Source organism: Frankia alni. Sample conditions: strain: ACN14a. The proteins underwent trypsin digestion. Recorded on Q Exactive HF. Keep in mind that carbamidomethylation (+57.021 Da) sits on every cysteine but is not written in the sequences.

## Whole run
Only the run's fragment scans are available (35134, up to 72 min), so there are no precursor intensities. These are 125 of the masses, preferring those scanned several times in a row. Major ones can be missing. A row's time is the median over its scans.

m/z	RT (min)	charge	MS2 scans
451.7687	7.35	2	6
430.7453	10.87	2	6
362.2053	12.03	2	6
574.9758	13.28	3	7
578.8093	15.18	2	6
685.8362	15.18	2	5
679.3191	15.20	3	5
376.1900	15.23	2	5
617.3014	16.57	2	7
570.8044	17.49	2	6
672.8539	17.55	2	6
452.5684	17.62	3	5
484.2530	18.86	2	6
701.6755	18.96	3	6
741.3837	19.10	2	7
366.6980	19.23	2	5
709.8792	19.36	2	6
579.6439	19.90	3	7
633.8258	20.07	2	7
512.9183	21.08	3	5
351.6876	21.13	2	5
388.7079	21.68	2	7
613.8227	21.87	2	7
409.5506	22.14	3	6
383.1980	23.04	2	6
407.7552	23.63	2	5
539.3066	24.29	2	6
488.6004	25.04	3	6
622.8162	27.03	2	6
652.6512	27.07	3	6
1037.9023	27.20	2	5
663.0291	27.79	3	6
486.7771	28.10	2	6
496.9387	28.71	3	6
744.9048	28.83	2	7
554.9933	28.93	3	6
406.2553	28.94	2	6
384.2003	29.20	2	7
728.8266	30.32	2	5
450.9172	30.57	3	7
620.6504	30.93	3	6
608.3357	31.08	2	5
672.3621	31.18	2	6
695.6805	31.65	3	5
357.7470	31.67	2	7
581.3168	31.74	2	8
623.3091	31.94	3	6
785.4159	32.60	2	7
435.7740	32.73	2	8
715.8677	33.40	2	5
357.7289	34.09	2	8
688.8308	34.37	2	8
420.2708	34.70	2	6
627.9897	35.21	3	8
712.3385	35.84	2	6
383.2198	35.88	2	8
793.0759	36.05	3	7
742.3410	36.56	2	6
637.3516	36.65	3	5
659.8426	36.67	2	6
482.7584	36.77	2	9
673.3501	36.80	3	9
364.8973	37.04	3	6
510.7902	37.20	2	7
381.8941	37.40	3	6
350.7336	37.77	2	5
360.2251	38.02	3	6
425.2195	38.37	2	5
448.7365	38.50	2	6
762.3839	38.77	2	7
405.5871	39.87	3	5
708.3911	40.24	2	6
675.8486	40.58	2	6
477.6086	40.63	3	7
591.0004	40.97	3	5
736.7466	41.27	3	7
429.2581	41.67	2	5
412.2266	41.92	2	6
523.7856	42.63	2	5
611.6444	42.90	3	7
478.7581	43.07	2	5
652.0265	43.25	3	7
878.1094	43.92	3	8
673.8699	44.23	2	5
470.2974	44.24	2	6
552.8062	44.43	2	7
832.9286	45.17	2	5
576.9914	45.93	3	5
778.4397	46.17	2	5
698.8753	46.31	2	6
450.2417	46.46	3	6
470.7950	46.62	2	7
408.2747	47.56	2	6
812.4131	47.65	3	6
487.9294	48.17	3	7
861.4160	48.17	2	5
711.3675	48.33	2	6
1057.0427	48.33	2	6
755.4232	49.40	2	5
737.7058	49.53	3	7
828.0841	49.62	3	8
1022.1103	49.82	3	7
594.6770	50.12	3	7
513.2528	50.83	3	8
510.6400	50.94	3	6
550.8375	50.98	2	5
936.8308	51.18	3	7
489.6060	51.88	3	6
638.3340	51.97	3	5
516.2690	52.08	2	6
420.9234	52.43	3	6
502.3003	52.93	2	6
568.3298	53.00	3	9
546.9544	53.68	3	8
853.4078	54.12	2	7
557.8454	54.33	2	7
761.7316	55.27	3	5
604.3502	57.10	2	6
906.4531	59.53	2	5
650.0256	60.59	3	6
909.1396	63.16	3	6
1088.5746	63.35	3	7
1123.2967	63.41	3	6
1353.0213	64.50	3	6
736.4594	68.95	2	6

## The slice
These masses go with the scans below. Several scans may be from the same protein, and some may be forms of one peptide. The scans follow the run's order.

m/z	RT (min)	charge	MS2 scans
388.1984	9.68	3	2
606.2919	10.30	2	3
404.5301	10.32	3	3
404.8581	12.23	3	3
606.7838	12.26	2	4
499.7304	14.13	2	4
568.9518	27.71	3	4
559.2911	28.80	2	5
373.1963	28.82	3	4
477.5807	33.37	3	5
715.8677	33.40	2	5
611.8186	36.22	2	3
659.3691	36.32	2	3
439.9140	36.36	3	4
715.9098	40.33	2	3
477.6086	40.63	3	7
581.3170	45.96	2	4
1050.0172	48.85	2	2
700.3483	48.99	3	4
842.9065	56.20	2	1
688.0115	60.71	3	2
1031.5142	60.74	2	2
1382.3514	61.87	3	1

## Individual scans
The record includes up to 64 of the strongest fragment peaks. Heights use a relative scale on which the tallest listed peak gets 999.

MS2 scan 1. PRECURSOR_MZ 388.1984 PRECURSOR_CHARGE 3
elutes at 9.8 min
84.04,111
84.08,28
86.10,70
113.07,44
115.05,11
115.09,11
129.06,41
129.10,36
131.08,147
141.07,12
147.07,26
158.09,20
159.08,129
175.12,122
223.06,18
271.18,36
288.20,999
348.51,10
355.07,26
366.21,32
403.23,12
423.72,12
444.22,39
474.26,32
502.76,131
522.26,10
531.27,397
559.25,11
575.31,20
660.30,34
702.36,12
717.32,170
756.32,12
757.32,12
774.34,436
First choice: TGGTDRTADIR
Confidence in the match: confident
From: Lysyl tRNA synthetase-like protein (FRAAL5690, Q0RDZ4)
Interpreted peaks: {"86.10": "imm L/I", "115.05": "int(GG)", "131.08": "a(2)", "141.07": "b(2)-H2O", "158.09": "y(1)-NH3", "159.08": "b(2)", "175.12": "y(1)", "271.18": "y(2)-NH3", "288.20": "y(2)", "366.21": "y(6)²⁺", "403.23": "y(3)", "423.72": "y(7)²⁺", "444.22": "int(DRTA)", "502.76": "y(9)²⁺", "522.26": "y(10)-H2O²⁺", "531.27": "y(10)²⁺", "575.31": "y(5)"}

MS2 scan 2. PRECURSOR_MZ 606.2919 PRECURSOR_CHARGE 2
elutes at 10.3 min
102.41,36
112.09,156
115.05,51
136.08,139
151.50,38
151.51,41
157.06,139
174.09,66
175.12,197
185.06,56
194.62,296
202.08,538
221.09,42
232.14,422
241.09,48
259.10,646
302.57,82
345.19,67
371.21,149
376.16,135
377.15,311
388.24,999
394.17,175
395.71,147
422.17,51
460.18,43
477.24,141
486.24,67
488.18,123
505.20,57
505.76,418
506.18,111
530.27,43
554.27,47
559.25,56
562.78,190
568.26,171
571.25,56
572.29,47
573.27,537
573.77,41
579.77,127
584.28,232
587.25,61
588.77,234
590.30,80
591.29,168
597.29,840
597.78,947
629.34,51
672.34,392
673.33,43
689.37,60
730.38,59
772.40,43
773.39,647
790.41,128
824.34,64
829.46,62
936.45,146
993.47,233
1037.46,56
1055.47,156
First choice: SNGYTVSDRGR
Confidence in the match: confident
From: Lysyl tRNA synthetase-like protein (FRAAL5690, Q0RDZ4)
Interpreted peaks: {"112.09": "imm R-NH3", "136.08": "imm Y", "174.09": "a(2)", "175.12": "y(1)", "185.06": "b(2)-NH3", "202.08": "b(2)", "221.09": "int(GY)", "232.14": "y(2)", "241.09": "b(3)-H2O", "259.10": "b(3)", "345.19": "y(6)²⁺", "371.21": "y(3)-NH3", "388.24": "y(3)", "394.17": "a(4)", "395.71": "y(7)²⁺", "422.17": "b(4)", "477.24": "y(8)²⁺", "486.24": "y(4)-NH3", "505.20": "b(5)-H2O", "505.76": "y(9)²⁺", "506.18": "b(5)-NH3", "554.27": "y(10)-NH3²⁺", "562.78": "y(10)²⁺", "572.29": "y(5)-H2O", "573.27": "y(5)-NH3", "590.30": "y(5)", "597.29": "precursor-H2O²⁺", "597.78": "precursor-NH3²⁺", "672.34": "y(6)-NH3", "689.37": "y(6)", "772.40": "y(7)-H2O", "773.39": "y(7)-NH3", "790.41": "y(7)", "824.34": "b(8)", "936.45": "y(8)-NH3", "993.47": "y(9)-NH3", "1037.46": "b(10)"}

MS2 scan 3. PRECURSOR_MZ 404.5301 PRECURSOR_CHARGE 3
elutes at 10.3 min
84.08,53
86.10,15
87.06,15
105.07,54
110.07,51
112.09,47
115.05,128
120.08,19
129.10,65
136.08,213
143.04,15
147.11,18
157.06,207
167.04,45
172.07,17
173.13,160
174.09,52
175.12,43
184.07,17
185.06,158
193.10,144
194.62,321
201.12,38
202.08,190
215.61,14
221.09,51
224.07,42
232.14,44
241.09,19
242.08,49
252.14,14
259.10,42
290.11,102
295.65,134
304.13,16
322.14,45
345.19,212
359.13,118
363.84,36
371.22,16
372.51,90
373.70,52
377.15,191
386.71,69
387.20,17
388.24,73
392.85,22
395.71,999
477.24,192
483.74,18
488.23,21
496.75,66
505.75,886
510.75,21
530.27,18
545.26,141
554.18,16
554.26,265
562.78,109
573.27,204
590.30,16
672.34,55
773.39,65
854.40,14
Same neutral mass as scan 2, in a different charge state and at about the same time. The peaks in common include that scan's y(2), y(3), y(5), y(6)²⁺, y(7)²⁺, y(8)²⁺, y(9)²⁺ and y(10)²⁺.
First choice: SNGYTVSDRGR
Confidence in the match: confident
From: Lysyl tRNA synthetase-like protein (FRAAL5690, Q0RDZ4)
Interpreted peaks: {"87.06": "imm N", "112.09": "imm R-NH3", "136.08": "imm Y", "172.07": "int(NG)", "173.13": "int(TV-CO)", "174.09": "a(2)", "175.12": "y(1)", "184.07": "b(2)-H2O", "185.06": "b(2)-NH3", "193.10": "int(GY-CO)", "194.62": "y(3)²⁺", "201.12": "int(TV)", "202.08": "b(2)", "221.09": "int(GY)", "232.14": "y(2)", "241.09": "b(3)-H2O", "242.08": "b(3)-NH3", "252.14": "y(4)²⁺", "259.10": "b(3)", "295.65": "y(5)²⁺", "304.13": "int(GYT-H2O)", "322.14": "int(GYT)", "345.19": "y(6)²⁺", "371.22": "y(3)-NH3", "386.71": "y(7)-H2O²⁺", "387.20": "y(7)-NH3²⁺", "388.24": "y(3)", "395.71": "y(7)²⁺", "477.24": "y(8)²⁺", "496.75": "y(9)-H2O²⁺", "505.75": "y(9)²⁺", "554.26": "y(10)-NH3²⁺", "562.78": "y(10)²⁺", "573.27": "y(5)-NH3", "590.30": "y(5)", "672.34": "y(6)-NH3", "773.39": "y(7)-NH3"}

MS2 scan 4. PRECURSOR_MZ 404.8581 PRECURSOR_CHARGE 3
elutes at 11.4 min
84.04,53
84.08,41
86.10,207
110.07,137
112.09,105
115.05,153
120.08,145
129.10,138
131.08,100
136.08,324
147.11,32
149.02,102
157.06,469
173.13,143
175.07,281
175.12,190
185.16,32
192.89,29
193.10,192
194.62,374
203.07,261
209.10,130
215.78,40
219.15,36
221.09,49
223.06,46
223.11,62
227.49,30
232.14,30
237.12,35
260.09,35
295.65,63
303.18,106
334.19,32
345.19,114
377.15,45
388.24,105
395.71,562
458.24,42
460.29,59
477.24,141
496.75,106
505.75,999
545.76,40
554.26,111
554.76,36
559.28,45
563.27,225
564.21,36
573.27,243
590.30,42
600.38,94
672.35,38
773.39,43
Relative to scan 2, the neutral mass is about 0.98 Da heavier. Shared peaks include scan 2's y(1), y(2), y(3), y(5), y(6)²⁺, y(7)²⁺, y(8)²⁺ and y(9)²⁺. Moved by the same mass, divided by the ion's charge: scan 2's b(2) to 203.07, b(3) to 260.09, y(10)²⁺ to 563.27.
First choice: SN[Deamidated]GYTVSDRGR
Confidence in the match: confident
From: Lysyl tRNA synthetase-like protein (FRAAL5690, Q0RDZ4)
Interpreted peaks: {"112.09": "imm R-NH3", "136.08": "imm Y", "175.07": "a(2)", "175.12": "y(1)", "193.10": "int(GY-CO)", "194.62": "y(3)²⁺", "203.07": "b(2)", "221.09": "int(GY)", "232.14": "y(2)", "260.09": "b(3)", "295.65": "y(5)²⁺", "345.19": "y(6)²⁺", "388.24": "y(3)", "395.71": "y(7)²⁺", "458.24": "int(VSDR)", "477.24": "y(8)²⁺", "496.75": "y(9)-H2O²⁺", "505.75": "y(9)²⁺", "554.26": "y(10)-H2O²⁺", "554.76": "y(10)-NH3²⁺", "563.27": "y(10)²⁺", "573.27": "y(5)-NH3", "590.30": "y(5)", "672.35": "y(6)-NH3", "773.39": "y(7)-NH3"}

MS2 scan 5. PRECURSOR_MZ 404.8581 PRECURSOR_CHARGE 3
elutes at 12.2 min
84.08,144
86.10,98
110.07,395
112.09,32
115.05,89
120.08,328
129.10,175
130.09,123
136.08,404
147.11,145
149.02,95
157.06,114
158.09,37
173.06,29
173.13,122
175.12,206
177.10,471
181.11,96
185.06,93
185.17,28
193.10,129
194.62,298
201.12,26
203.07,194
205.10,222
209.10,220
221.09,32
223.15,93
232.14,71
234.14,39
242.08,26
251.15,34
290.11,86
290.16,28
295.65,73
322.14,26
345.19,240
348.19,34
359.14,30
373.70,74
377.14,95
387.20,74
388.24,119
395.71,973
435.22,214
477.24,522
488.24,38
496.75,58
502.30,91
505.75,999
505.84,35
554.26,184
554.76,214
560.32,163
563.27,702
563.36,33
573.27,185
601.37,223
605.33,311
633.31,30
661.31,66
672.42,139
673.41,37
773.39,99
The same precursor as scan 4. Shared peaks include that scan's y(3), y(3)²⁺, y(5)²⁺, y(6)²⁺, y(7)²⁺, y(8)²⁺, y(9)²⁺ and y(10)²⁺.
First choice: SN[Deamidated]GYTVSDRGR
Confidence in the match: confident
From: Lysyl tRNA synthetase-like protein (FRAAL5690, Q0RDZ4)
Interpreted peaks: {"112.09": "imm R-NH3", "136.08": "imm Y", "158.09": "y(1)-NH3", "173.06": "int(N[Deamidated]G)", "173.13": "int(TV-CO)", "175.12": "y(1)", "185.06": "b(2)-H2O", "193.10": "int(GY-CO)", "194.62": "y(3)²⁺", "201.12": "int(TV)", "203.07": "b(2)", "221.09": "int(GY)", "232.14": "y(2)", "242.08": "b(3)-H2O", "295.65": "y(5)²⁺", "322.14": "int(GYT)", "345.19": "y(6)²⁺", "387.20": "y(7)-NH3²⁺", "388.24": "y(3)", "395.71": "y(7)²⁺", "477.24": "y(8)²⁺", "496.75": "y(9)-H2O²⁺", "505.75": "y(9)²⁺", "554.26": "y(10)-H2O²⁺", "554.76": "y(10)-NH3²⁺", "563.27": "y(10)²⁺", "573.27": "y(5)-NH3", "773.39": "y(7)-NH3"}

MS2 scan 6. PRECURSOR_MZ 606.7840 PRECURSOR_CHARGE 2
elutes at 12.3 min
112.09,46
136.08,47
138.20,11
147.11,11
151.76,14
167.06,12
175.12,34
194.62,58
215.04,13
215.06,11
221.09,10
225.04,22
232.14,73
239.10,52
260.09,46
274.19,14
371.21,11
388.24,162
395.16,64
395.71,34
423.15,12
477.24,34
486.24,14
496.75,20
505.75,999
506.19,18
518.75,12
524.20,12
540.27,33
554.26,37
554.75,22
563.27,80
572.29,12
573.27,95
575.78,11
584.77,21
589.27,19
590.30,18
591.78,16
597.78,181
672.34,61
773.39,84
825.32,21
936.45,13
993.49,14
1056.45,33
Same neutral mass as scan 4, at another charge. Recurring here: scan 4's y(1), y(2), y(3), y(5), y(7)²⁺, y(8)²⁺, y(9)²⁺ and y(10)²⁺.
First choice: SN[Deamidated]GYTVSDRGR
Confidence in the match: confident
From: Lysyl tRNA synthetase-like protein (FRAAL5690, Q0RDZ4)
Interpreted peaks: {"112.09": "imm R-NH3", "136.08": "imm Y", "175.12": "y(1)", "232.14": "y(2)", "260.09": "b(3)", "371.21": "y(3)-NH3", "388.24": "y(3)", "395.16": "a(4)", "395.71": "y(7)²⁺", "423.15": "b(4)", "477.24": "y(8)²⁺", "486.24": "y(4)-NH3", "496.75": "y(9)-H2O²⁺", "505.75": "y(9)²⁺", "506.19": "b(5)-H2O", "524.20": "b(5)", "554.26": "y(10)-H2O²⁺", "554.75": "y(10)-NH3²⁺", "563.27": "y(10)²⁺", "572.29": "y(5)-H2O", "573.27": "y(5)-NH3", "590.30": "y(5)", "597.78": "precursor-H2O²⁺", "672.34": "y(6)-NH3", "773.39": "y(7)-NH3", "825.32": "b(8)", "936.45": "y(8)-NH3"}

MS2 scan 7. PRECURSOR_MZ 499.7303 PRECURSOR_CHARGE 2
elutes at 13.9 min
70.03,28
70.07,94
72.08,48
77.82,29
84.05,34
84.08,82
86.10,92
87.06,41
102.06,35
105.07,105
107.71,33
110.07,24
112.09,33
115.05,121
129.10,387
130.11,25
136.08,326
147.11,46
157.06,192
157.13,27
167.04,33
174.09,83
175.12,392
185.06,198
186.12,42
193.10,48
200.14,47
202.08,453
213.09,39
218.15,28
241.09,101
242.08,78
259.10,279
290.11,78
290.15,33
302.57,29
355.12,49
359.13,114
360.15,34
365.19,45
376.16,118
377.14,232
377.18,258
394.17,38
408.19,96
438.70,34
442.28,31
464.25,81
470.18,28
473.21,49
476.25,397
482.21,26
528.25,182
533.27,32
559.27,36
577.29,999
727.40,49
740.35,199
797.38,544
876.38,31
Compared with scan 3, this peptide measures about 213.12 Da lighter. Shared peaks include scan 3's b(2), b(3) and y(1). Shifted by that mass: that scan's y(5) to 377.18 (y(3) here).
First choice: SNGYTVSDR
Confidence in the match: confident
From: Lysyl tRNA synthetase-like protein (FRAAL5690, Q0RDZ4)
Interpreted peaks: {"72.08": "imm V", "87.06": "imm N", "112.09": "imm R-NH3", "136.08": "imm Y", "174.09": "a(2)", "175.12": "y(1)", "185.06": "b(2)-NH3", "202.08": "b(2)", "241.09": "b(3)-H2O", "242.08": "b(3)-NH3", "259.10": "b(3)", "290.15": "y(2)", "360.15": "y(3)-NH3", "377.18": "y(3)", "476.25": "y(4)", "577.29": "y(5)", "740.35": "y(6)", "797.38": "y(7)"}

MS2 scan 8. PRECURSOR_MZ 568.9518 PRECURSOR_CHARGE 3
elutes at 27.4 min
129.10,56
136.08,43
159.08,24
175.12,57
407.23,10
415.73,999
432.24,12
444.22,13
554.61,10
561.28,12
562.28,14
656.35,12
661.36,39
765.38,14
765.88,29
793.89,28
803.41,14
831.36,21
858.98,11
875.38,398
First choice: TGGTDRTADIREWAR
Confidence in the match: probable
From: Lysyl tRNA synthetase-like protein (FRAAL5690, Q0RDZ4)
Interpreted peaks: {"159.08": "b(2)", "175.12": "y(1)", "407.23": "y(6)-NH3²⁺", "415.73": "y(6)²⁺", "432.24": "y(3)", "444.22": "int(DRTA)", "561.28": "y(4)", "765.38": "y(13)-NH3²⁺", "793.89": "y(14)-NH3²⁺", "875.38": "b(9)"}

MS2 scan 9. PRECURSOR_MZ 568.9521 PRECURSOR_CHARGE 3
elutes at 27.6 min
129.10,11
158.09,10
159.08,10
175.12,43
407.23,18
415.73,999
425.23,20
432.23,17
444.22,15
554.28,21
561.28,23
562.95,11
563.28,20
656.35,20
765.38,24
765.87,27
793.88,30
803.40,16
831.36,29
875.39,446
The same precursor as scan 8 and at about the same time. Shared peaks include scan 8's b(2), b(9), y(1), y(3), y(4) and y(6)²⁺.
First choice: TGGTDRTADIREWAR
Confidence in the match: probable
From: Lysyl tRNA synthetase-like protein (FRAAL5690, Q0RDZ4)
Interpreted peaks: {"158.09": "y(1)-NH3", "159.08": "b(2)", "175.12": "y(1)", "415.73": "y(6)²⁺", "432.23": "y(3)", "444.22": "int(DRTA)", "561.28": "y(4)", "562.95": "precursor-H2O³⁺", "563.28": "precursor-NH3³⁺", "765.38": "y(13)-NH3²⁺", "765.87": "b(14)²⁺", "793.88": "y(14)-NH3²⁺", "875.39": "b(9)"}

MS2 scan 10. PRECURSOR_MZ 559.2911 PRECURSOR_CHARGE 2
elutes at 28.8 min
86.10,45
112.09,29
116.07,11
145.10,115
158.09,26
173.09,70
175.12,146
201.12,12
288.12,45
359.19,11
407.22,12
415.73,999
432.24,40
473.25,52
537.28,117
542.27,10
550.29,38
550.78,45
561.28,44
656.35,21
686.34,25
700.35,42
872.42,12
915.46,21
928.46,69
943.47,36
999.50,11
Against scan 8, this peptide measures about 587.27 Da lighter. The peaks in common include that scan's y(1), y(3), y(4) and y(6)²⁺. Shifted by that mass: that scan's b(9) to 288.12 (b(3) here).
First choice: TADIREWAR
Confidence in the match: confident
From: Lysyl tRNA synthetase-like protein (FRAAL5690, Q0RDZ4)
Interpreted peaks: {"86.10": "imm L/I", "112.09": "imm R-NH3", "145.10": "a(2)", "158.09": "y(1)-NH3", "173.09": "b(2)", "175.12": "y(1)", "288.12": "b(3)", "359.19": "y(5)²⁺", "407.22": "y(6)-NH3²⁺", "415.73": "y(6)²⁺", "432.24": "y(3)", "473.25": "y(7)²⁺", "550.29": "precursor-H2O²⁺", "550.78": "precursor-NH3²⁺", "561.28": "y(4)", "686.34": "b(6)", "700.35": "y(5)-NH3", "872.42": "b(7)", "915.46": "a(8)", "928.46": "y(7)-NH3", "943.47": "b(8)", "999.50": "y(8)-NH3"}

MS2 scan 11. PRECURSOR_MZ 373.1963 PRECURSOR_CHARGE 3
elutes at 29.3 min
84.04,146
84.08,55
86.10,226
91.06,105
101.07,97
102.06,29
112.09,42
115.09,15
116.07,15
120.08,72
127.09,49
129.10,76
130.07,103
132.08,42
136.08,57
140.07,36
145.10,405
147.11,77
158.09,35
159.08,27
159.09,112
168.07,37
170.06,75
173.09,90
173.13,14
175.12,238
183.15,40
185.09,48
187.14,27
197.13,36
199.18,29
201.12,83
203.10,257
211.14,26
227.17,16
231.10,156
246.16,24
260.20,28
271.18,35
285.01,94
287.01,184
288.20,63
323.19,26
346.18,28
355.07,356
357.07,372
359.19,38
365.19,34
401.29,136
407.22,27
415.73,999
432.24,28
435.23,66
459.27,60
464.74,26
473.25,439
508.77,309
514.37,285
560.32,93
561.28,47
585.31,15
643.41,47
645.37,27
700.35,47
The same neutral mass as scan 10, in a different charge state. The peaks in common include scan 10's b(2), y(1), y(3), y(4), y(5)²⁺, y(6)²⁺ and y(7)²⁺.
First choice: TADIREWAR
Confidence in the match: confident
From: Lysyl tRNA synthetase-like protein (FRAAL5690, Q0RDZ4)
Interpreted peaks: {"84.04": "imm E-H2O", "86.10": "imm L/I", "102.06": "imm E", "112.09": "imm R-NH3", "145.10": "a(2)", "158.09": "y(1)-NH3", "159.09": "imm W", "173.09": "b(2)", "175.12": "y(1)", "246.16": "y(2)", "359.19": "y(5)²⁺", "407.22": "y(6)-NH3²⁺", "415.73": "y(6)²⁺", "432.24": "y(3)", "464.74": "y(7)-NH3²⁺", "473.25": "y(7)²⁺", "508.77": "y(8)²⁺", "561.28": "y(4)", "700.35": "y(5)-NH3"}

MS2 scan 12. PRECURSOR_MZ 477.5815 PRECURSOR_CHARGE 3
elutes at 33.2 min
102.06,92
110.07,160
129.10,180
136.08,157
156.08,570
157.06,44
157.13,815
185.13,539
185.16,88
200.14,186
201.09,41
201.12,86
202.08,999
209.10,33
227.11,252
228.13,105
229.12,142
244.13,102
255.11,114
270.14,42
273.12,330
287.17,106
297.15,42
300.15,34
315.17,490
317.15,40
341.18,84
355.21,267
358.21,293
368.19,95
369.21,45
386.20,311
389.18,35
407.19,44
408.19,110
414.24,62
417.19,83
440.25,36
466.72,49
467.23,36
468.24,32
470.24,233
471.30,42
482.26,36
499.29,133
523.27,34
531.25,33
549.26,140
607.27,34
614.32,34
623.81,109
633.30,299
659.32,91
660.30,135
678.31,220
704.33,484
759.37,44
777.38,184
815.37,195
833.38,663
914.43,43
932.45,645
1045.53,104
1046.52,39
First choice: IASNIVEAYDKAH
Confidence in the match: confident
From: Lysyl tRNA synthetase-like protein (FRAAL5690, Q0RDZ4)
Interpreted peaks: {"102.06": "imm E", "110.07": "imm H", "136.08": "imm Y", "156.08": "y(1)", "157.13": "a(2)", "185.13": "b(2)", "200.14": "int(KA)", "201.09": "int(EA)", "201.12": "int(VE-CO)", "202.08": "int(SN)", "209.10": "y(2)-H2O", "227.11": "y(2)", "228.13": "int(NI)", "229.12": "int(VE)", "244.13": "int(DK)", "255.11": "int(ASN-H2O)", "273.12": "int(ASN)", "297.15": "int(SNI-H2O)", "300.15": "int(VEA)", "315.17": "int(SNI)", "317.15": "y(5)²⁺", "355.21": "y(3)", "358.21": "a(4)", "368.19": "b(4)-H2O", "386.20": "b(4)", "407.19": "int(YDK)", "408.19": "y(7)-H2O²⁺", "417.19": "y(7)²⁺", "466.72": "y(8)²⁺", "470.24": "y(4)", "471.30": "a(5)", "482.26": "b(5)-NH3", "499.29": "b(5)", "523.27": "y(9)²⁺", "623.81": "y(11)²⁺", "633.30": "y(5)", "659.32": "y(12)²⁺", "704.33": "y(6)", "815.37": "y(7)-H2O", "833.38": "y(7)", "914.43": "y(8)-H2O", "932.45": "y(8)", "1045.53": "y(9)"}

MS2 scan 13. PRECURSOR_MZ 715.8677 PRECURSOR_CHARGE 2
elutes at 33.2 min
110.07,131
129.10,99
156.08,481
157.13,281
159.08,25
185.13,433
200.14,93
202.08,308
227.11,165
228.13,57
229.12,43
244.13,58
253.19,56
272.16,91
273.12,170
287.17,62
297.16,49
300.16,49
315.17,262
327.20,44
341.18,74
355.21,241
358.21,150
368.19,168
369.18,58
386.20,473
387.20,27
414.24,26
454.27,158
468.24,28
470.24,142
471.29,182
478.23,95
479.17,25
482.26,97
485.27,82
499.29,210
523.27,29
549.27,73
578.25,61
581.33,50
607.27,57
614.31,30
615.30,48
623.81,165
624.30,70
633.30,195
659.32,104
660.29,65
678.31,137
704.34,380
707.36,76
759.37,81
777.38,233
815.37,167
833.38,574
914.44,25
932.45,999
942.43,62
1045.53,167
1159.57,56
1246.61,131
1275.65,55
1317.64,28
Same neutral mass as scan 12, in a different charge state and at about the same time. The peaks in common include that scan's y(5), y(6), y(7), y(8), y(9), y(9)²⁺, y(11)²⁺ and y(12)²⁺.
First choice: IASNIVEAYDKAH
Confidence in the match: confident
From: Lysyl tRNA synthetase-like protein (FRAAL5690, Q0RDZ4)
Interpreted peaks: {"110.07": "imm H", "156.08": "y(1)", "157.13": "a(2)", "159.08": "int(AS)", "185.13": "b(2)", "200.14": "int(KA)", "202.08": "int(SN)", "227.11": "y(2)", "228.13": "int(NI)", "229.12": "int(VE)", "244.13": "int(DK)", "272.16": "b(3)", "273.12": "int(ASN)", "297.16": "int(SNI-H2O)", "300.16": "int(VEA)", "315.17": "int(SNI)", "327.20": "int(NIV)", "355.21": "y(3)", "358.21": "a(4)", "368.19": "b(4)-H2O", "369.18": "b(4)-NH3", "386.20": "b(4)", "414.24": "int(SNIV)", "470.24": "y(4)", "471.29": "a(5)", "478.23": "int(AYDK)", "479.17": "int(EAYD)", "482.26": "b(5)-NH3", "499.29": "b(5)", "523.27": "y(9)²⁺", "581.33": "b(6)-NH3", "623.81": "y(11)²⁺", "633.30": "y(5)", "659.32": "y(12)²⁺", "704.34": "y(6)", "707.36": "precursor-NH3²⁺", "815.37": "y(7)-H2O", "833.38": "y(7)", "914.44": "y(8)-H2O", "932.45": "y(8)", "1045.53": "y(9)", "1159.57": "y(10)", "1246.61": "y(11)", "1275.65": "b(12)", "1317.64": "y(12)"}

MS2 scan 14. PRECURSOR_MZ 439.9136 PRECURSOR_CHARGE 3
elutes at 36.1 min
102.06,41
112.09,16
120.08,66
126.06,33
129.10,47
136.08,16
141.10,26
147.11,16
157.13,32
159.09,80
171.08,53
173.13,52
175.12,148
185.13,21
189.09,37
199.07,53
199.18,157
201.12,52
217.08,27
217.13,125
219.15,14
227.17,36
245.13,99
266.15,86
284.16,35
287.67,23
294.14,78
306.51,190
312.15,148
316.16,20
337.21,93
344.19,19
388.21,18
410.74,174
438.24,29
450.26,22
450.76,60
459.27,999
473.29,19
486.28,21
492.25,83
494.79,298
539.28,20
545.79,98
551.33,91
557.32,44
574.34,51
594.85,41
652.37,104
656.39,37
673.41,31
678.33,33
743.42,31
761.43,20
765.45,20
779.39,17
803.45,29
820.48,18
First choice: ESLAPFVTAARR
Confidence in the match: confident
From: Lysyl tRNA synthetase-like protein (FRAAL5690, Q0RDZ4)
Interpreted peaks: {"102.06": "a(1)", "112.09": "imm R-NH3", "120.08": "imm F", "157.13": "int(LA-CO)", "173.13": "int(SL-CO)", "175.12": "y(1)", "185.13": "int(LA)", "189.09": "a(2)", "199.07": "b(2)-H2O", "201.12": "int(SL)", "217.08": "b(2)", "217.13": "int(PF-CO)", "245.13": "int(PF)", "287.67": "y(5)²⁺", "312.15": "b(3)-H2O", "316.16": "int(APF)", "337.21": "y(6)²⁺", "344.19": "int(PFV)", "410.74": "y(7)²⁺", "450.26": "y(8)-H2O²⁺", "450.76": "y(8)-NH3²⁺", "459.27": "y(8)²⁺", "473.29": "y(4)", "486.28": "y(9)-NH3²⁺", "494.79": "y(9)²⁺", "551.33": "y(10)²⁺", "557.32": "y(5)-NH3", "574.34": "y(5)", "594.85": "y(11)²⁺", "656.39": "y(6)-NH3", "673.41": "y(6)", "803.45": "y(7)-NH3", "820.48": "y(7)"}

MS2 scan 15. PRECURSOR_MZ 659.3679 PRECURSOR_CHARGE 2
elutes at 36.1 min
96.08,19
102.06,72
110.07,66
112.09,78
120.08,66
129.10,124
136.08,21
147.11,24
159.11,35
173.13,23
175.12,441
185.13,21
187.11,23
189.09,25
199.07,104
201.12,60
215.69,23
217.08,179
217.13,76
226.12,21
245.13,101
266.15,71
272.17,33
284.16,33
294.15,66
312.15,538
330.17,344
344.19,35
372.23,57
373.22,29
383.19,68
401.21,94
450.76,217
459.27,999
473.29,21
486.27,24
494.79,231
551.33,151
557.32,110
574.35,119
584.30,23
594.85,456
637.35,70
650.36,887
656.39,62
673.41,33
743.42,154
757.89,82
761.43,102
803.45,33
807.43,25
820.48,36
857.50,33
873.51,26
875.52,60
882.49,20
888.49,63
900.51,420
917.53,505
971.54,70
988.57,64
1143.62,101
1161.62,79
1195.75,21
The same neutral mass as scan 14, at another charge and at about the same time. The peaks in common include that scan's y(4), y(5), y(6), y(7), y(8)²⁺, y(9)²⁺, y(10)²⁺ and y(11)²⁺.
First choice: ESLAPFVTAARR
Confidence in the match: confident
From: Lysyl tRNA synthetase-like protein (FRAAL5690, Q0RDZ4)
Interpreted peaks: {"102.06": "a(1)", "112.09": "imm R-NH3", "120.08": "imm F", "173.13": "int(SL-CO)", "175.12": "y(1)", "185.13": "int(LA)", "189.09": "a(2)", "199.07": "b(2)-H2O", "201.12": "int(SL)", "217.08": "b(2)", "217.13": "int(PF-CO)", "245.13": "int(PF)", "312.15": "b(3)-H2O", "330.17": "b(3)", "344.19": "int(PFV)", "383.19": "b(4)-H2O", "401.21": "b(4)", "450.76": "y(8)-NH3²⁺", "459.27": "y(8)²⁺", "473.29": "y(4)", "486.27": "y(9)-NH3²⁺", "494.79": "y(9)²⁺", "551.33": "y(10)²⁺", "557.32": "y(5)-NH3", "574.35": "y(5)", "594.85": "y(11)²⁺", "650.36": "precursor-H2O²⁺", "656.39": "y(6)-NH3", "673.41": "y(6)", "803.45": "y(7)-NH3", "820.48": "y(7)", "900.51": "y(8)-NH3", "917.53": "y(8)", "971.54": "y(9)-NH3", "988.57": "y(9)", "1143.62": "b(11)"}

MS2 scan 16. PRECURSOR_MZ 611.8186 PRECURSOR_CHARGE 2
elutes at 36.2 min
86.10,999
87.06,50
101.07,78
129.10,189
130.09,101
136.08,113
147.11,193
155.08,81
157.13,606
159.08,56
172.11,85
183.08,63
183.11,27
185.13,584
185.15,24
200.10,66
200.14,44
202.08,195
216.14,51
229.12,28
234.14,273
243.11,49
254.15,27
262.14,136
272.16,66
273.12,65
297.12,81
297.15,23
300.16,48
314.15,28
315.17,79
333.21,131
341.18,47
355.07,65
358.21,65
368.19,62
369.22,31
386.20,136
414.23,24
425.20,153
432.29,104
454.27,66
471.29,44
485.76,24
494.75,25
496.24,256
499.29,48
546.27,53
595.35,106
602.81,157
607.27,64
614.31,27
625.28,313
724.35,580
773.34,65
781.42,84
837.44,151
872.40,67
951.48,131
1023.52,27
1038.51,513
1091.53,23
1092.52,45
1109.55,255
Compared with scan 13, this peptide measures about 208.10 Da lighter. Recurring here: that scan's b(2), b(3), b(4) and b(5). Shifted by that mass: scan 13's y(3) to 147.11 (y(1) here), y(4) to 262.14 (y(2) here), y(5) to 425.20 (y(3) here), y(6) to 496.24 (y(4) here), y(7) to 625.28 (y(5) here).
First choice: IASNIVEAYDK
Confidence in the match: confident
From: Lysyl tRNA synthetase-like protein (FRAAL5690, Q0RDZ4)
Interpreted peaks: {"86.10": "imm L/I", "87.06": "imm N", "129.10": "y(1)-H2O", "130.09": "y(1)-NH3", "136.08": "imm Y", "147.11": "y(1)", "157.13": "a(2)", "159.08": "int(AS)", "185.13": "b(2)", "202.08": "int(SN)", "229.12": "int(VE)", "254.15": "b(3)-H2O", "262.14": "y(2)", "272.16": "b(3)", "273.12": "int(ASN)", "297.15": "int(SNI-H2O)", "300.16": "int(VEA)", "315.17": "int(SNI)", "358.21": "a(4)", "368.19": "b(4)-H2O", "386.20": "b(4)", "414.23": "int(SNIV)", "425.20": "y(3)", "471.29": "a(5)", "496.24": "y(4)", "499.29": "b(5)", "546.27": "y(10)-H2O²⁺", "602.81": "precursor-H2O²⁺", "607.27": "y(5)-H2O", "625.28": "y(5)", "724.35": "y(6)", "837.44": "y(7)", "951.48": "y(8)", "1038.51": "y(9)", "1091.53": "y(10)-H2O", "1092.52": "y(10)-NH3", "1109.55": "y(10)"}

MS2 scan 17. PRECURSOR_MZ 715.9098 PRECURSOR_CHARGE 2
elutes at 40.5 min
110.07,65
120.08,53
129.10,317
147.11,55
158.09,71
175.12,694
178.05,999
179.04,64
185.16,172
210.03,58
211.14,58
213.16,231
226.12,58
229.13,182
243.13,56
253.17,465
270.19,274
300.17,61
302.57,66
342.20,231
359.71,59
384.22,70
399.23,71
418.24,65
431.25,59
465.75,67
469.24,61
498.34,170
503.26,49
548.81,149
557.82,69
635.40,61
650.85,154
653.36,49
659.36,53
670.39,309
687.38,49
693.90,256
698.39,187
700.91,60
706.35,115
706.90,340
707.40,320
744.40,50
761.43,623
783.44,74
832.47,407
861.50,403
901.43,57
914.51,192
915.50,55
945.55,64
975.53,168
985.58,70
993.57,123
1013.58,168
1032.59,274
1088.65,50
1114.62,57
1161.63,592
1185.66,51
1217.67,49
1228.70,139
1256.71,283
First choice: LRESLAPFVTAAR
Confidence in the match: confident
From: Lysyl tRNA synthetase-like protein (FRAAL5690, Q0RDZ4)
Interpreted peaks: {"120.08": "imm F", "158.09": "y(1)-NH3", "175.12": "y(1)", "229.13": "y(2)-NH3", "253.17": "b(2)-NH3", "270.19": "b(2)", "300.17": "y(3)-NH3", "384.22": "b(7)²⁺", "399.23": "b(3)", "418.24": "y(4)", "469.24": "b(4)-NH3", "548.81": "b(10)-H2O²⁺", "557.82": "b(10)²⁺", "650.85": "y(12)-NH3²⁺", "653.36": "b(6)-NH3", "659.36": "y(12)²⁺", "670.39": "b(6)", "706.90": "precursor-H2O²⁺", "707.40": "precursor-NH3²⁺", "744.40": "y(7)-NH3", "761.43": "y(7)", "832.47": "y(8)", "914.51": "b(8)", "945.55": "y(9)", "985.58": "a(9)", "1013.58": "b(9)", "1032.59": "y(10)", "1114.62": "b(10)", "1161.63": "y(11)", "1185.66": "b(11)", "1228.70": "a(12)", "1256.71": "b(12)"}

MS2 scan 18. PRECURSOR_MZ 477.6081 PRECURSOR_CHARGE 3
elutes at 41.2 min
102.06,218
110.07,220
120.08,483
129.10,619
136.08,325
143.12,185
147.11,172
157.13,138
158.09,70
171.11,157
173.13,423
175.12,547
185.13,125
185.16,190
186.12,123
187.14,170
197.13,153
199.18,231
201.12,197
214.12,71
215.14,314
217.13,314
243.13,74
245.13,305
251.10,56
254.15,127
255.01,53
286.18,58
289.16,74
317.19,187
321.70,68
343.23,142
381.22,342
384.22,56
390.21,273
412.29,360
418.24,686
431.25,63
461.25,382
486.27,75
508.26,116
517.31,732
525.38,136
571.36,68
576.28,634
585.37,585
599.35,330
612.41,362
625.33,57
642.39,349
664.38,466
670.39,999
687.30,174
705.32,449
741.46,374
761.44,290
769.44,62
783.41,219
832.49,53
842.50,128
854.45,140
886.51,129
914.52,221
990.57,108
The same neutral mass as scan 17, at another charge. Recurring here: that scan's b(6), b(7)²⁺, b(8), y(1), y(4) and y(7).
First choice: LRESLAPFVTAAR
Confidence in the match: confident
From: Lysyl tRNA synthetase-like protein (FRAAL5690, Q0RDZ4)
Interpreted peaks: {"102.06": "imm E", "120.08": "imm F", "158.09": "y(1)-NH3", "175.12": "y(1)", "317.19": "y(3)", "381.22": "y(7)²⁺", "384.22": "b(7)²⁺", "418.24": "y(4)", "486.27": "b(4)", "517.31": "y(5)", "571.36": "a(5)", "599.35": "b(5)", "642.39": "a(6)", "664.38": "y(6)", "670.39": "b(6)", "761.44": "y(7)", "886.51": "a(8)", "914.52": "b(8)"}

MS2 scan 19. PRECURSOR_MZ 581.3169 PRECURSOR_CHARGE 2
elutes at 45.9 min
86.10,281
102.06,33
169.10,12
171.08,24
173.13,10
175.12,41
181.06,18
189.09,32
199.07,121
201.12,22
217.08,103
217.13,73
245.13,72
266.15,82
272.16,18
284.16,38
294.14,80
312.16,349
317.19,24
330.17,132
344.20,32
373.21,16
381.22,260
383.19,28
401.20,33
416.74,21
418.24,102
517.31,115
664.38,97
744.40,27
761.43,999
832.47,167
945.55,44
Against scan 14, the neutral mass is about 156.10 Da lighter. Recurring here: scan 14's b(2) and y(1). Shifted by that mass, divided by the ion's charge: that scan's y(4) to 317.19 (y(3) here), y(5) to 418.24 (y(4) here), y(6) to 517.31 (y(5) here), y(7) to 664.38 (y(6) here), y(8)²⁺ to 381.22 (y(7)²⁺ here).
First choice: ESLAPFVTAAR
Confidence in the match: confident
From: Lysyl tRNA synthetase-like protein (FRAAL5690, Q0RDZ4)
Interpreted peaks: {"86.10": "imm L/I", "102.06": "a(1)", "169.10": "int(AP)", "173.13": "int(SL-CO)", "175.12": "y(1)", "189.09": "a(2)", "199.07": "b(2)-H2O", "201.12": "int(SL)", "217.08": "b(2)", "217.13": "int(PF-CO)", "245.13": "int(PF)", "272.16": "int(SLA)", "312.16": "b(3)-H2O", "317.19": "y(3)", "330.17": "b(3)", "344.20": "int(PFV)", "373.21": "a(4)", "381.22": "y(7)²⁺", "383.19": "b(4)-H2O", "401.20": "b(4)", "416.74": "y(8)²⁺", "418.24": "y(4)", "517.31": "y(5)", "664.38": "y(6)", "761.43": "y(7)", "832.47": "y(8)", "945.55": "y(9)"}

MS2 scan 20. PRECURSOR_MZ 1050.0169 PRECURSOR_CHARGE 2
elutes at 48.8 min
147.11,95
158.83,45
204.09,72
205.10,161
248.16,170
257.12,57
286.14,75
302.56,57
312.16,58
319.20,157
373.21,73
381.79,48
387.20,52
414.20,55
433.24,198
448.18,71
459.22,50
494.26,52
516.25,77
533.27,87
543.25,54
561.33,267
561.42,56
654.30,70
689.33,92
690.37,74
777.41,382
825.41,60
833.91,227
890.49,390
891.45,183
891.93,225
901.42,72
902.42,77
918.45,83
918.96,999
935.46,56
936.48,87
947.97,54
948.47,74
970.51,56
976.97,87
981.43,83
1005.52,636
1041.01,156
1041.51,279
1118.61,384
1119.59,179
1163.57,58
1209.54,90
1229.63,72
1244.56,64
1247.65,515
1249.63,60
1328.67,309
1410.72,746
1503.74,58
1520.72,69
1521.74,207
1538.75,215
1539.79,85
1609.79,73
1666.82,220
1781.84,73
First choice: FGLDGAQYEIDLSEKNATK
Confidence in the match: confident
From: Lysyl tRNA synthetase-like protein (FRAAL5690, Q0RDZ4)
Interpreted peaks: {"147.11": "y(1)", "205.10": "b(2)", "248.16": "y(2)", "257.12": "int(GAQ)", "286.14": "int(GLD)", "319.20": "y(3)", "433.24": "y(4)", "459.22": "int(SEKN)", "494.26": "y(9)-H2O²⁺", "543.25": "b(6)-H2O", "561.33": "y(5)", "689.33": "b(7)", "690.37": "y(6)", "777.41": "y(7)", "825.41": "y(15)-NH3²⁺", "833.91": "b(15)²⁺", "890.49": "y(8)", "947.97": "y(17)²⁺", "948.47": "y(17)²⁺ 13C", "976.97": "b(18)²⁺", "981.43": "b(9)", "1005.52": "y(9)", "1041.01": "precursor-H2O²⁺", "1041.51": "precursor-NH3²⁺", "1118.61": "y(10)", "1209.54": "b(11)", "1229.63": "y(11)-H2O", "1247.65": "y(11)", "1410.72": "y(12)", "1520.72": "b(14)-H2O", "1521.74": "y(13)-NH3", "1538.75": "y(13)", "1609.79": "y(14)", "1666.82": "b(15)", "1781.84": "y(16)"}

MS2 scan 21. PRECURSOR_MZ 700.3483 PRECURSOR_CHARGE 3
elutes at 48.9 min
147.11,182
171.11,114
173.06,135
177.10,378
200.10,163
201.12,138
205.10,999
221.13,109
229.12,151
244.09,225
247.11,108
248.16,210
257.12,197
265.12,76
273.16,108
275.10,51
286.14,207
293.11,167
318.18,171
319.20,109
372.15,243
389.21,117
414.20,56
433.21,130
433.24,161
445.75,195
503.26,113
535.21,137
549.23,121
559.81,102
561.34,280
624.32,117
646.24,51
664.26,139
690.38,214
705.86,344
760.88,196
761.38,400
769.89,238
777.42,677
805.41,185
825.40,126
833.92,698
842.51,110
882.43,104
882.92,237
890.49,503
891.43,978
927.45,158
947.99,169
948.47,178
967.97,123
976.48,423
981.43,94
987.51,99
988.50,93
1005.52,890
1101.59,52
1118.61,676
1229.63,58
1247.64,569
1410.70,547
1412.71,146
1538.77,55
Same neutral mass as scan 20, in a different charge state and at about the same time. Recurring here: scan 20's y(6), y(7), y(8), y(9), y(10), y(11), y(12) and y(13).
First choice: FGLDGAQYEIDLSEKNATK
Confidence in the match: confident
From: Lysyl tRNA synthetase-like protein (FRAAL5690, Q0RDZ4)
Interpreted peaks: {"147.11": "y(1)", "171.11": "int(GL)", "173.06": "int(DG)", "177.10": "a(2)", "200.10": "int(AQ)", "201.12": "int(LS)", "205.10": "b(2)", "229.12": "int(LD)", "244.09": "int(DGA)", "248.16": "y(2)", "257.12": "int(GAQ)", "265.12": "int(YE-CO)", "275.10": "int(YE-H2O)", "286.14": "int(GLD)", "293.11": "int(YE)", "318.18": "b(3)", "319.20": "y(3)", "372.15": "int(DGAQ)", "389.21": "y(7)²⁺", "433.21": "b(4)", "433.24": "y(4)", "445.75": "y(8)²⁺", "503.26": "y(9)²⁺", "559.81": "y(10)²⁺", "561.34": "y(5)", "624.32": "y(11)²⁺", "690.38": "y(6)", "705.86": "y(12)²⁺", "760.88": "y(13)-H2O²⁺", "761.38": "y(13)-NH3²⁺", "769.89": "y(13)²⁺", "777.42": "y(7)", "805.41": "y(14)²⁺", "833.92": "y(15)²⁺", "882.92": "y(16)-NH3²⁺", "890.49": "y(8)", "891.43": "y(16)²⁺", "976.48": "y(18)²⁺", "981.43": "b(9)", "987.51": "y(9)-H2O", "988.50": "y(9)-NH3", "1005.52": "y(9)", "1118.61": "y(10)", "1229.63": "y(11)-H2O", "1247.64": "y(11)", "1410.70": "y(12)", "1538.77": "y(13)"}

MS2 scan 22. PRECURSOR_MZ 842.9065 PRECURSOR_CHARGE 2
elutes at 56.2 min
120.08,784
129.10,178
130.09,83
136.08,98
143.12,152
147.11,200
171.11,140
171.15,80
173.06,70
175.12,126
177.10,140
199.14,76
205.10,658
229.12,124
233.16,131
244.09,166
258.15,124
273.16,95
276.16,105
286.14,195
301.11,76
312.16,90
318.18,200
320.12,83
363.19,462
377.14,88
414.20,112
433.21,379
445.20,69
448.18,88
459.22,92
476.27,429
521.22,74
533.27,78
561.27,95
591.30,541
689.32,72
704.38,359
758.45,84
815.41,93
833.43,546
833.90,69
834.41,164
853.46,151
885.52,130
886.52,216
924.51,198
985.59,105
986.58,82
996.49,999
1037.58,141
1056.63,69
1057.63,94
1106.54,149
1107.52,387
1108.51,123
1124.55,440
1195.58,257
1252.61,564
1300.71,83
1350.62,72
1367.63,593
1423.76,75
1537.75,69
Relative to scan 20, the neutral mass is about 414.22 Da lighter. Shared peaks include scan 20's b(2), b(7) and y(1). Moved by the same mass: that scan's y(6) to 276.16 (y(2) here), y(7) to 363.19 (y(3) here), y(8) to 476.27 (y(4) here), y(9) to 591.30 (y(5) here), y(10) to 704.38 (y(6) here).
First choice: FGLDGAQYEIDLSEK
Confidence in the match: confident
From: Lysyl tRNA synthetase-like protein (FRAAL5690, Q0RDZ4)
Interpreted peaks: {"120.08": "imm F", "129.10": "y(1)-H2O", "130.09": "y(1)-NH3", "136.08": "imm Y", "143.12": "int(GL-CO)", "147.11": "y(1)", "171.11": "int(GL)", "173.06": "int(DG)", "177.10": "a(2)", "205.10": "b(2)", "229.12": "int(LD)", "244.09": "int(DGA)", "258.15": "y(2)-H2O", "276.16": "y(2)", "286.14": "int(GLD)", "318.18": "b(3)", "363.19": "y(3)", "433.21": "b(4)", "476.27": "y(4)", "521.22": "int(YEID)", "533.27": "a(6)", "561.27": "b(6)", "591.30": "y(5)", "689.32": "b(7)", "704.38": "y(6)", "815.41": "y(7)-H2O", "833.43": "y(7)", "833.90": "precursor-H2O²⁺", "996.49": "y(8)", "1106.54": "y(9)-H2O", "1107.52": "y(9)-NH3", "1124.55": "y(9)", "1195.58": "y(10)", "1252.61": "y(11)", "1367.63": "y(12)", "1537.75": "y(14)"}

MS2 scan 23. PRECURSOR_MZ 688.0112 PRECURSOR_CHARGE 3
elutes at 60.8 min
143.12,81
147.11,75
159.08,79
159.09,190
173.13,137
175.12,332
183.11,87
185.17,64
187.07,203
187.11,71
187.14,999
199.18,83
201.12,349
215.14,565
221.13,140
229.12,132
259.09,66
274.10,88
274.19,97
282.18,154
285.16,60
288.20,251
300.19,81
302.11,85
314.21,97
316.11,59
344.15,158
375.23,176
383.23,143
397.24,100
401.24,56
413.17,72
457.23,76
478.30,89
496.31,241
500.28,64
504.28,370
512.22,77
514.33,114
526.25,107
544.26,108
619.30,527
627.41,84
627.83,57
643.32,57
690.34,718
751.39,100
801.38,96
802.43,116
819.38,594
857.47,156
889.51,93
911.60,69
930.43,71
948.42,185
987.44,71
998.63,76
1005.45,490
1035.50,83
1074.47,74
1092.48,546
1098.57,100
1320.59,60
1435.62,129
First choice: TIVSLIDDLSGEEADETVR
Confidence in the match: confident
From: Lysyl tRNA synthetase-like protein (FRAAL5690, Q0RDZ4)
Interpreted peaks: {"159.08": "int(GE-CO)", "173.13": "int(SL-CO)", "175.12": "y(1)", "183.11": "int(SL-H2O)", "187.07": "int(GE)", "187.11": "int(VS)", "187.14": "a(2)", "201.12": "int(SL)", "215.14": "b(2)", "229.12": "int(ID)", "259.09": "int(EE)", "274.10": "int(SGE)", "274.19": "y(2)", "282.18": "int(IVS-H2O)", "300.19": "int(IVS)", "314.21": "b(3)", "316.11": "int(GEE)", "344.15": "int(IDD)", "375.23": "y(3)", "383.23": "b(4)-H2O", "401.24": "b(4)", "457.23": "int(LIDD)", "496.31": "b(5)-H2O", "504.28": "y(4)", "514.33": "b(5)", "619.30": "y(5)", "627.41": "b(6)", "690.34": "y(6)", "801.38": "y(7)-H2O", "819.38": "y(7)", "857.47": "b(8)", "948.42": "y(8)", "987.44": "y(9)-H2O", "1005.45": "y(9)", "1074.47": "y(10)-H2O", "1092.48": "y(10)", "1320.59": "y(12)", "1435.62": "y(13)"}

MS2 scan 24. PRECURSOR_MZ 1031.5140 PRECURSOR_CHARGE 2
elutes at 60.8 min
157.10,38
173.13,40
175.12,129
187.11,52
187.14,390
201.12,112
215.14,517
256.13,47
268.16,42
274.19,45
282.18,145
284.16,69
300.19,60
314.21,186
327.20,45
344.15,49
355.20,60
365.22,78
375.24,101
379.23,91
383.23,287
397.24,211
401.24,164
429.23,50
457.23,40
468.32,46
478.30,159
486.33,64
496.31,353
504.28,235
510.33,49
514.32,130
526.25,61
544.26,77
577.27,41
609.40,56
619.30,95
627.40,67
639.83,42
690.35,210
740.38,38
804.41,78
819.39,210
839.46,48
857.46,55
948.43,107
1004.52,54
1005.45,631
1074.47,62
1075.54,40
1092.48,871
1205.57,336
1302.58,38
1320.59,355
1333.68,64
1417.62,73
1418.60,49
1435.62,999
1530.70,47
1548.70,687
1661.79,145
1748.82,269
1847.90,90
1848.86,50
The same neutral mass as scan 23, at another charge and at about the same time. Shared peaks include that scan's y(5), y(6), y(7), y(8), y(9), y(10), y(12) and y(13).
First choice: TIVSLIDDLSGEEADETVR
Confidence in the match: confident
From: Lysyl tRNA synthetase-like protein (FRAAL5690, Q0RDZ4)
Interpreted peaks: {"173.13": "int(SL-CO)", "175.12": "y(1)", "187.11": "int(VS)", "187.14": "a(2)", "201.12": "int(SL)", "215.14": "b(2)", "274.19": "y(2)", "282.18": "int(IVS-H2O)", "300.19": "int(IVS)", "314.21": "b(3)", "344.15": "int(IDD)", "375.24": "y(3)", "383.23": "b(4)-H2O", "401.24": "b(4)", "429.23": "int(SLID)", "457.23": "int(LIDD)", "486.33": "a(5)", "496.31": "b(5)-H2O", "504.28": "y(4)", "514.32": "b(5)", "609.40": "b(6)-H2O", "619.30": "y(5)", "690.35": "y(6)", "819.39": "y(7)", "857.46": "b(8)", "948.43": "y(8)", "1005.45": "y(9)", "1074.47": "y(10)-H2O", "1092.48": "y(10)", "1205.57": "y(11)", "1302.58": "y(12)-H2O", "1320.59": "y(12)", "1417.62": "y(13)-H2O", "1418.60": "y(13)-NH3", "1435.62": "y(13)", "1530.70": "y(14)-H2O", "1548.70": "y(14)", "1661.79": "y(15)", "1748.82": "y(16)", "1847.90": "y(17)"}

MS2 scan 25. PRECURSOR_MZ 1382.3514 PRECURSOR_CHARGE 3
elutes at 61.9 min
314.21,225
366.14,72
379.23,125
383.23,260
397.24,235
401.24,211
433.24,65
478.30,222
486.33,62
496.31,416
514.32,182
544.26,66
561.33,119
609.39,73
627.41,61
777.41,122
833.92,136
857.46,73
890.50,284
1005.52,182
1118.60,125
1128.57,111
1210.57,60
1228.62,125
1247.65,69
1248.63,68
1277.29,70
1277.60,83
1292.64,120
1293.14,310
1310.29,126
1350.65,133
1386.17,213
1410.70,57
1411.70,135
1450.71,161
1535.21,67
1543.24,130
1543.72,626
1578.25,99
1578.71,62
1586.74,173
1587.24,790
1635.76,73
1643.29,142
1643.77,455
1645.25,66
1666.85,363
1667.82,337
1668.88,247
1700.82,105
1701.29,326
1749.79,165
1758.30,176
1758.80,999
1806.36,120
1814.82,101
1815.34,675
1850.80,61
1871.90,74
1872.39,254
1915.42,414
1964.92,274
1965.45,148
First choice: TIVSLIDDLSGEEADETVRFGLDGAQ[Deamidated]YEIDLSEKNATK picked at isotope +2
Confidence in the match: probable
From: Lysyl tRNA synthetase-like protein (FRAAL5690, Q0RDZ4)
Interpreted peaks: {"314.21": "b(3)", "383.23": "b(4)-H2O", "401.24": "b(4)", "433.24": "y(4)", "486.33": "a(5)", "496.31": "b(5)-H2O", "514.32": "b(5)", "561.33": "y(5)", "609.39": "b(6)-H2O", "627.41": "b(6)", "777.41": "y(7)", "857.46": "b(8)", "890.50": "y(8)", "1005.52": "y(9)", "1118.60": "y(10)", "1128.57": "y(20)²⁺", "1228.62": "y(22)²⁺", "1247.65": "y(11)", "1293.14": "y(23)²⁺", "1310.29": "y(36)³⁺", "1350.65": "y(24)²⁺", "1386.17": "y(25)²⁺", "1410.70": "y(12)", "1411.70": "y(12) 13C", "1450.71": "y(26)²⁺", "1535.21": "y(28)-NH3²⁺", "1543.72": "y(28)²⁺", "1578.25": "y(29)-H2O²⁺", "1578.71": "y(29)-NH3²⁺", "1587.24": "y(29)²⁺", "1643.77": "y(30)²⁺", "1667.82": "y(15)", "1701.29": "y(31)²⁺", "1749.79": "y(32)-H2O²⁺", "1758.80": "y(32)²⁺", "1806.36": "y(33)-H2O²⁺", "1815.34": "y(33)²⁺", "1871.90": "y(34)²⁺", "1872.39": "y(34)²⁺ 13C", "1915.42": "y(35)²⁺", "1964.92": "y(36)²⁺"}

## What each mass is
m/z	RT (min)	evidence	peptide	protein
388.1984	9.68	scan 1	TGGTDRTADIR	Lysyl tRNA synthetase-like protein (Q0RDZ4)
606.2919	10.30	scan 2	SNGYTVSDRGR	Lysyl tRNA synthetase-like protein (Q0RDZ4)
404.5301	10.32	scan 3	SNGYTVSDRGR	Lysyl tRNA synthetase-like protein (Q0RDZ4)
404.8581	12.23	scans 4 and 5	SN[Deamidated]GYTVSDRGR	Lysyl tRNA synthetase-like protein (Q0RDZ4)
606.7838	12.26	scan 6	SN[Deamidated]GYTVSDRGR	Lysyl tRNA synthetase-like protein (Q0RDZ4)
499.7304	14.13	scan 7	SNGYTVSDR	Lysyl tRNA synthetase-like protein (Q0RDZ4)
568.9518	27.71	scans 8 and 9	TGGTDRTADIREWAR	Lysyl tRNA synthetase-like protein (Q0RDZ4)
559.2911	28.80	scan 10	TADIREWAR	Lysyl tRNA synthetase-like protein (Q0RDZ4)
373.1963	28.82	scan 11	TADIREWAR	Lysyl tRNA synthetase-like protein (Q0RDZ4)
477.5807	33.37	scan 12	IASNIVEAYDKAH	Lysyl tRNA synthetase-like protein (Q0RDZ4)
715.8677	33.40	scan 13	IASNIVEAYDKAH	Lysyl tRNA synthetase-like protein (Q0RDZ4)
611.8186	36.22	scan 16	IASNIVEAYDK	Lysyl tRNA synthetase-like protein (Q0RDZ4)
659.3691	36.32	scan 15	ESLAPFVTAARR	Lysyl tRNA synthetase-like protein (Q0RDZ4)
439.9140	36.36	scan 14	ESLAPFVTAARR	Lysyl tRNA synthetase-like protein (Q0RDZ4)
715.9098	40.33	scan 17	LRESLAPFVTAAR	Lysyl tRNA synthetase-like protein (Q0RDZ4)
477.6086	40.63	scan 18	LRESLAPFVTAAR	Lysyl tRNA synthetase-like protein (Q0RDZ4)
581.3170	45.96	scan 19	ESLAPFVTAAR	Lysyl tRNA synthetase-like protein (Q0RDZ4)
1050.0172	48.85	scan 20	FGLDGAQYEIDLSEKNATK	Lysyl tRNA synthetase-like protein (Q0RDZ4)
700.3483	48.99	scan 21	FGLDGAQYEIDLSEKNATK	Lysyl tRNA synthetase-like protein (Q0RDZ4)
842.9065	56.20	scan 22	FGLDGAQYEIDLSEK	Lysyl tRNA synthetase-like protein (Q0RDZ4)
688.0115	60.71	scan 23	TIVSLIDDLSGEEADETVR	Lysyl tRNA synthetase-like protein (Q0RDZ4)
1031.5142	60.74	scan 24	TIVSLIDDLSGEEADETVR	Lysyl tRNA synthetase-like protein (Q0RDZ4)
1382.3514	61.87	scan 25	TIVSLIDDLSGEEADETVRFGLDGAQ[Deamidated]YEIDLSEKNATK picked at isotope +2	Lysyl tRNA synthetase-like protein (Q0RDZ4)

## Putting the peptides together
- Scans 1, 2, 3, 4, 5, 6, 7, 8, 9, 10, 11, 12, 13, 14, 15, 16, 17, 18, 19, 20, 21, 22, 23, 24 and 25: 14 peptides of Lysyl tRNA synthetase-like protein (FRAAL5690, Q0RDZ4). These scans cover residues 5-56 and 75-113 of its 113 residues.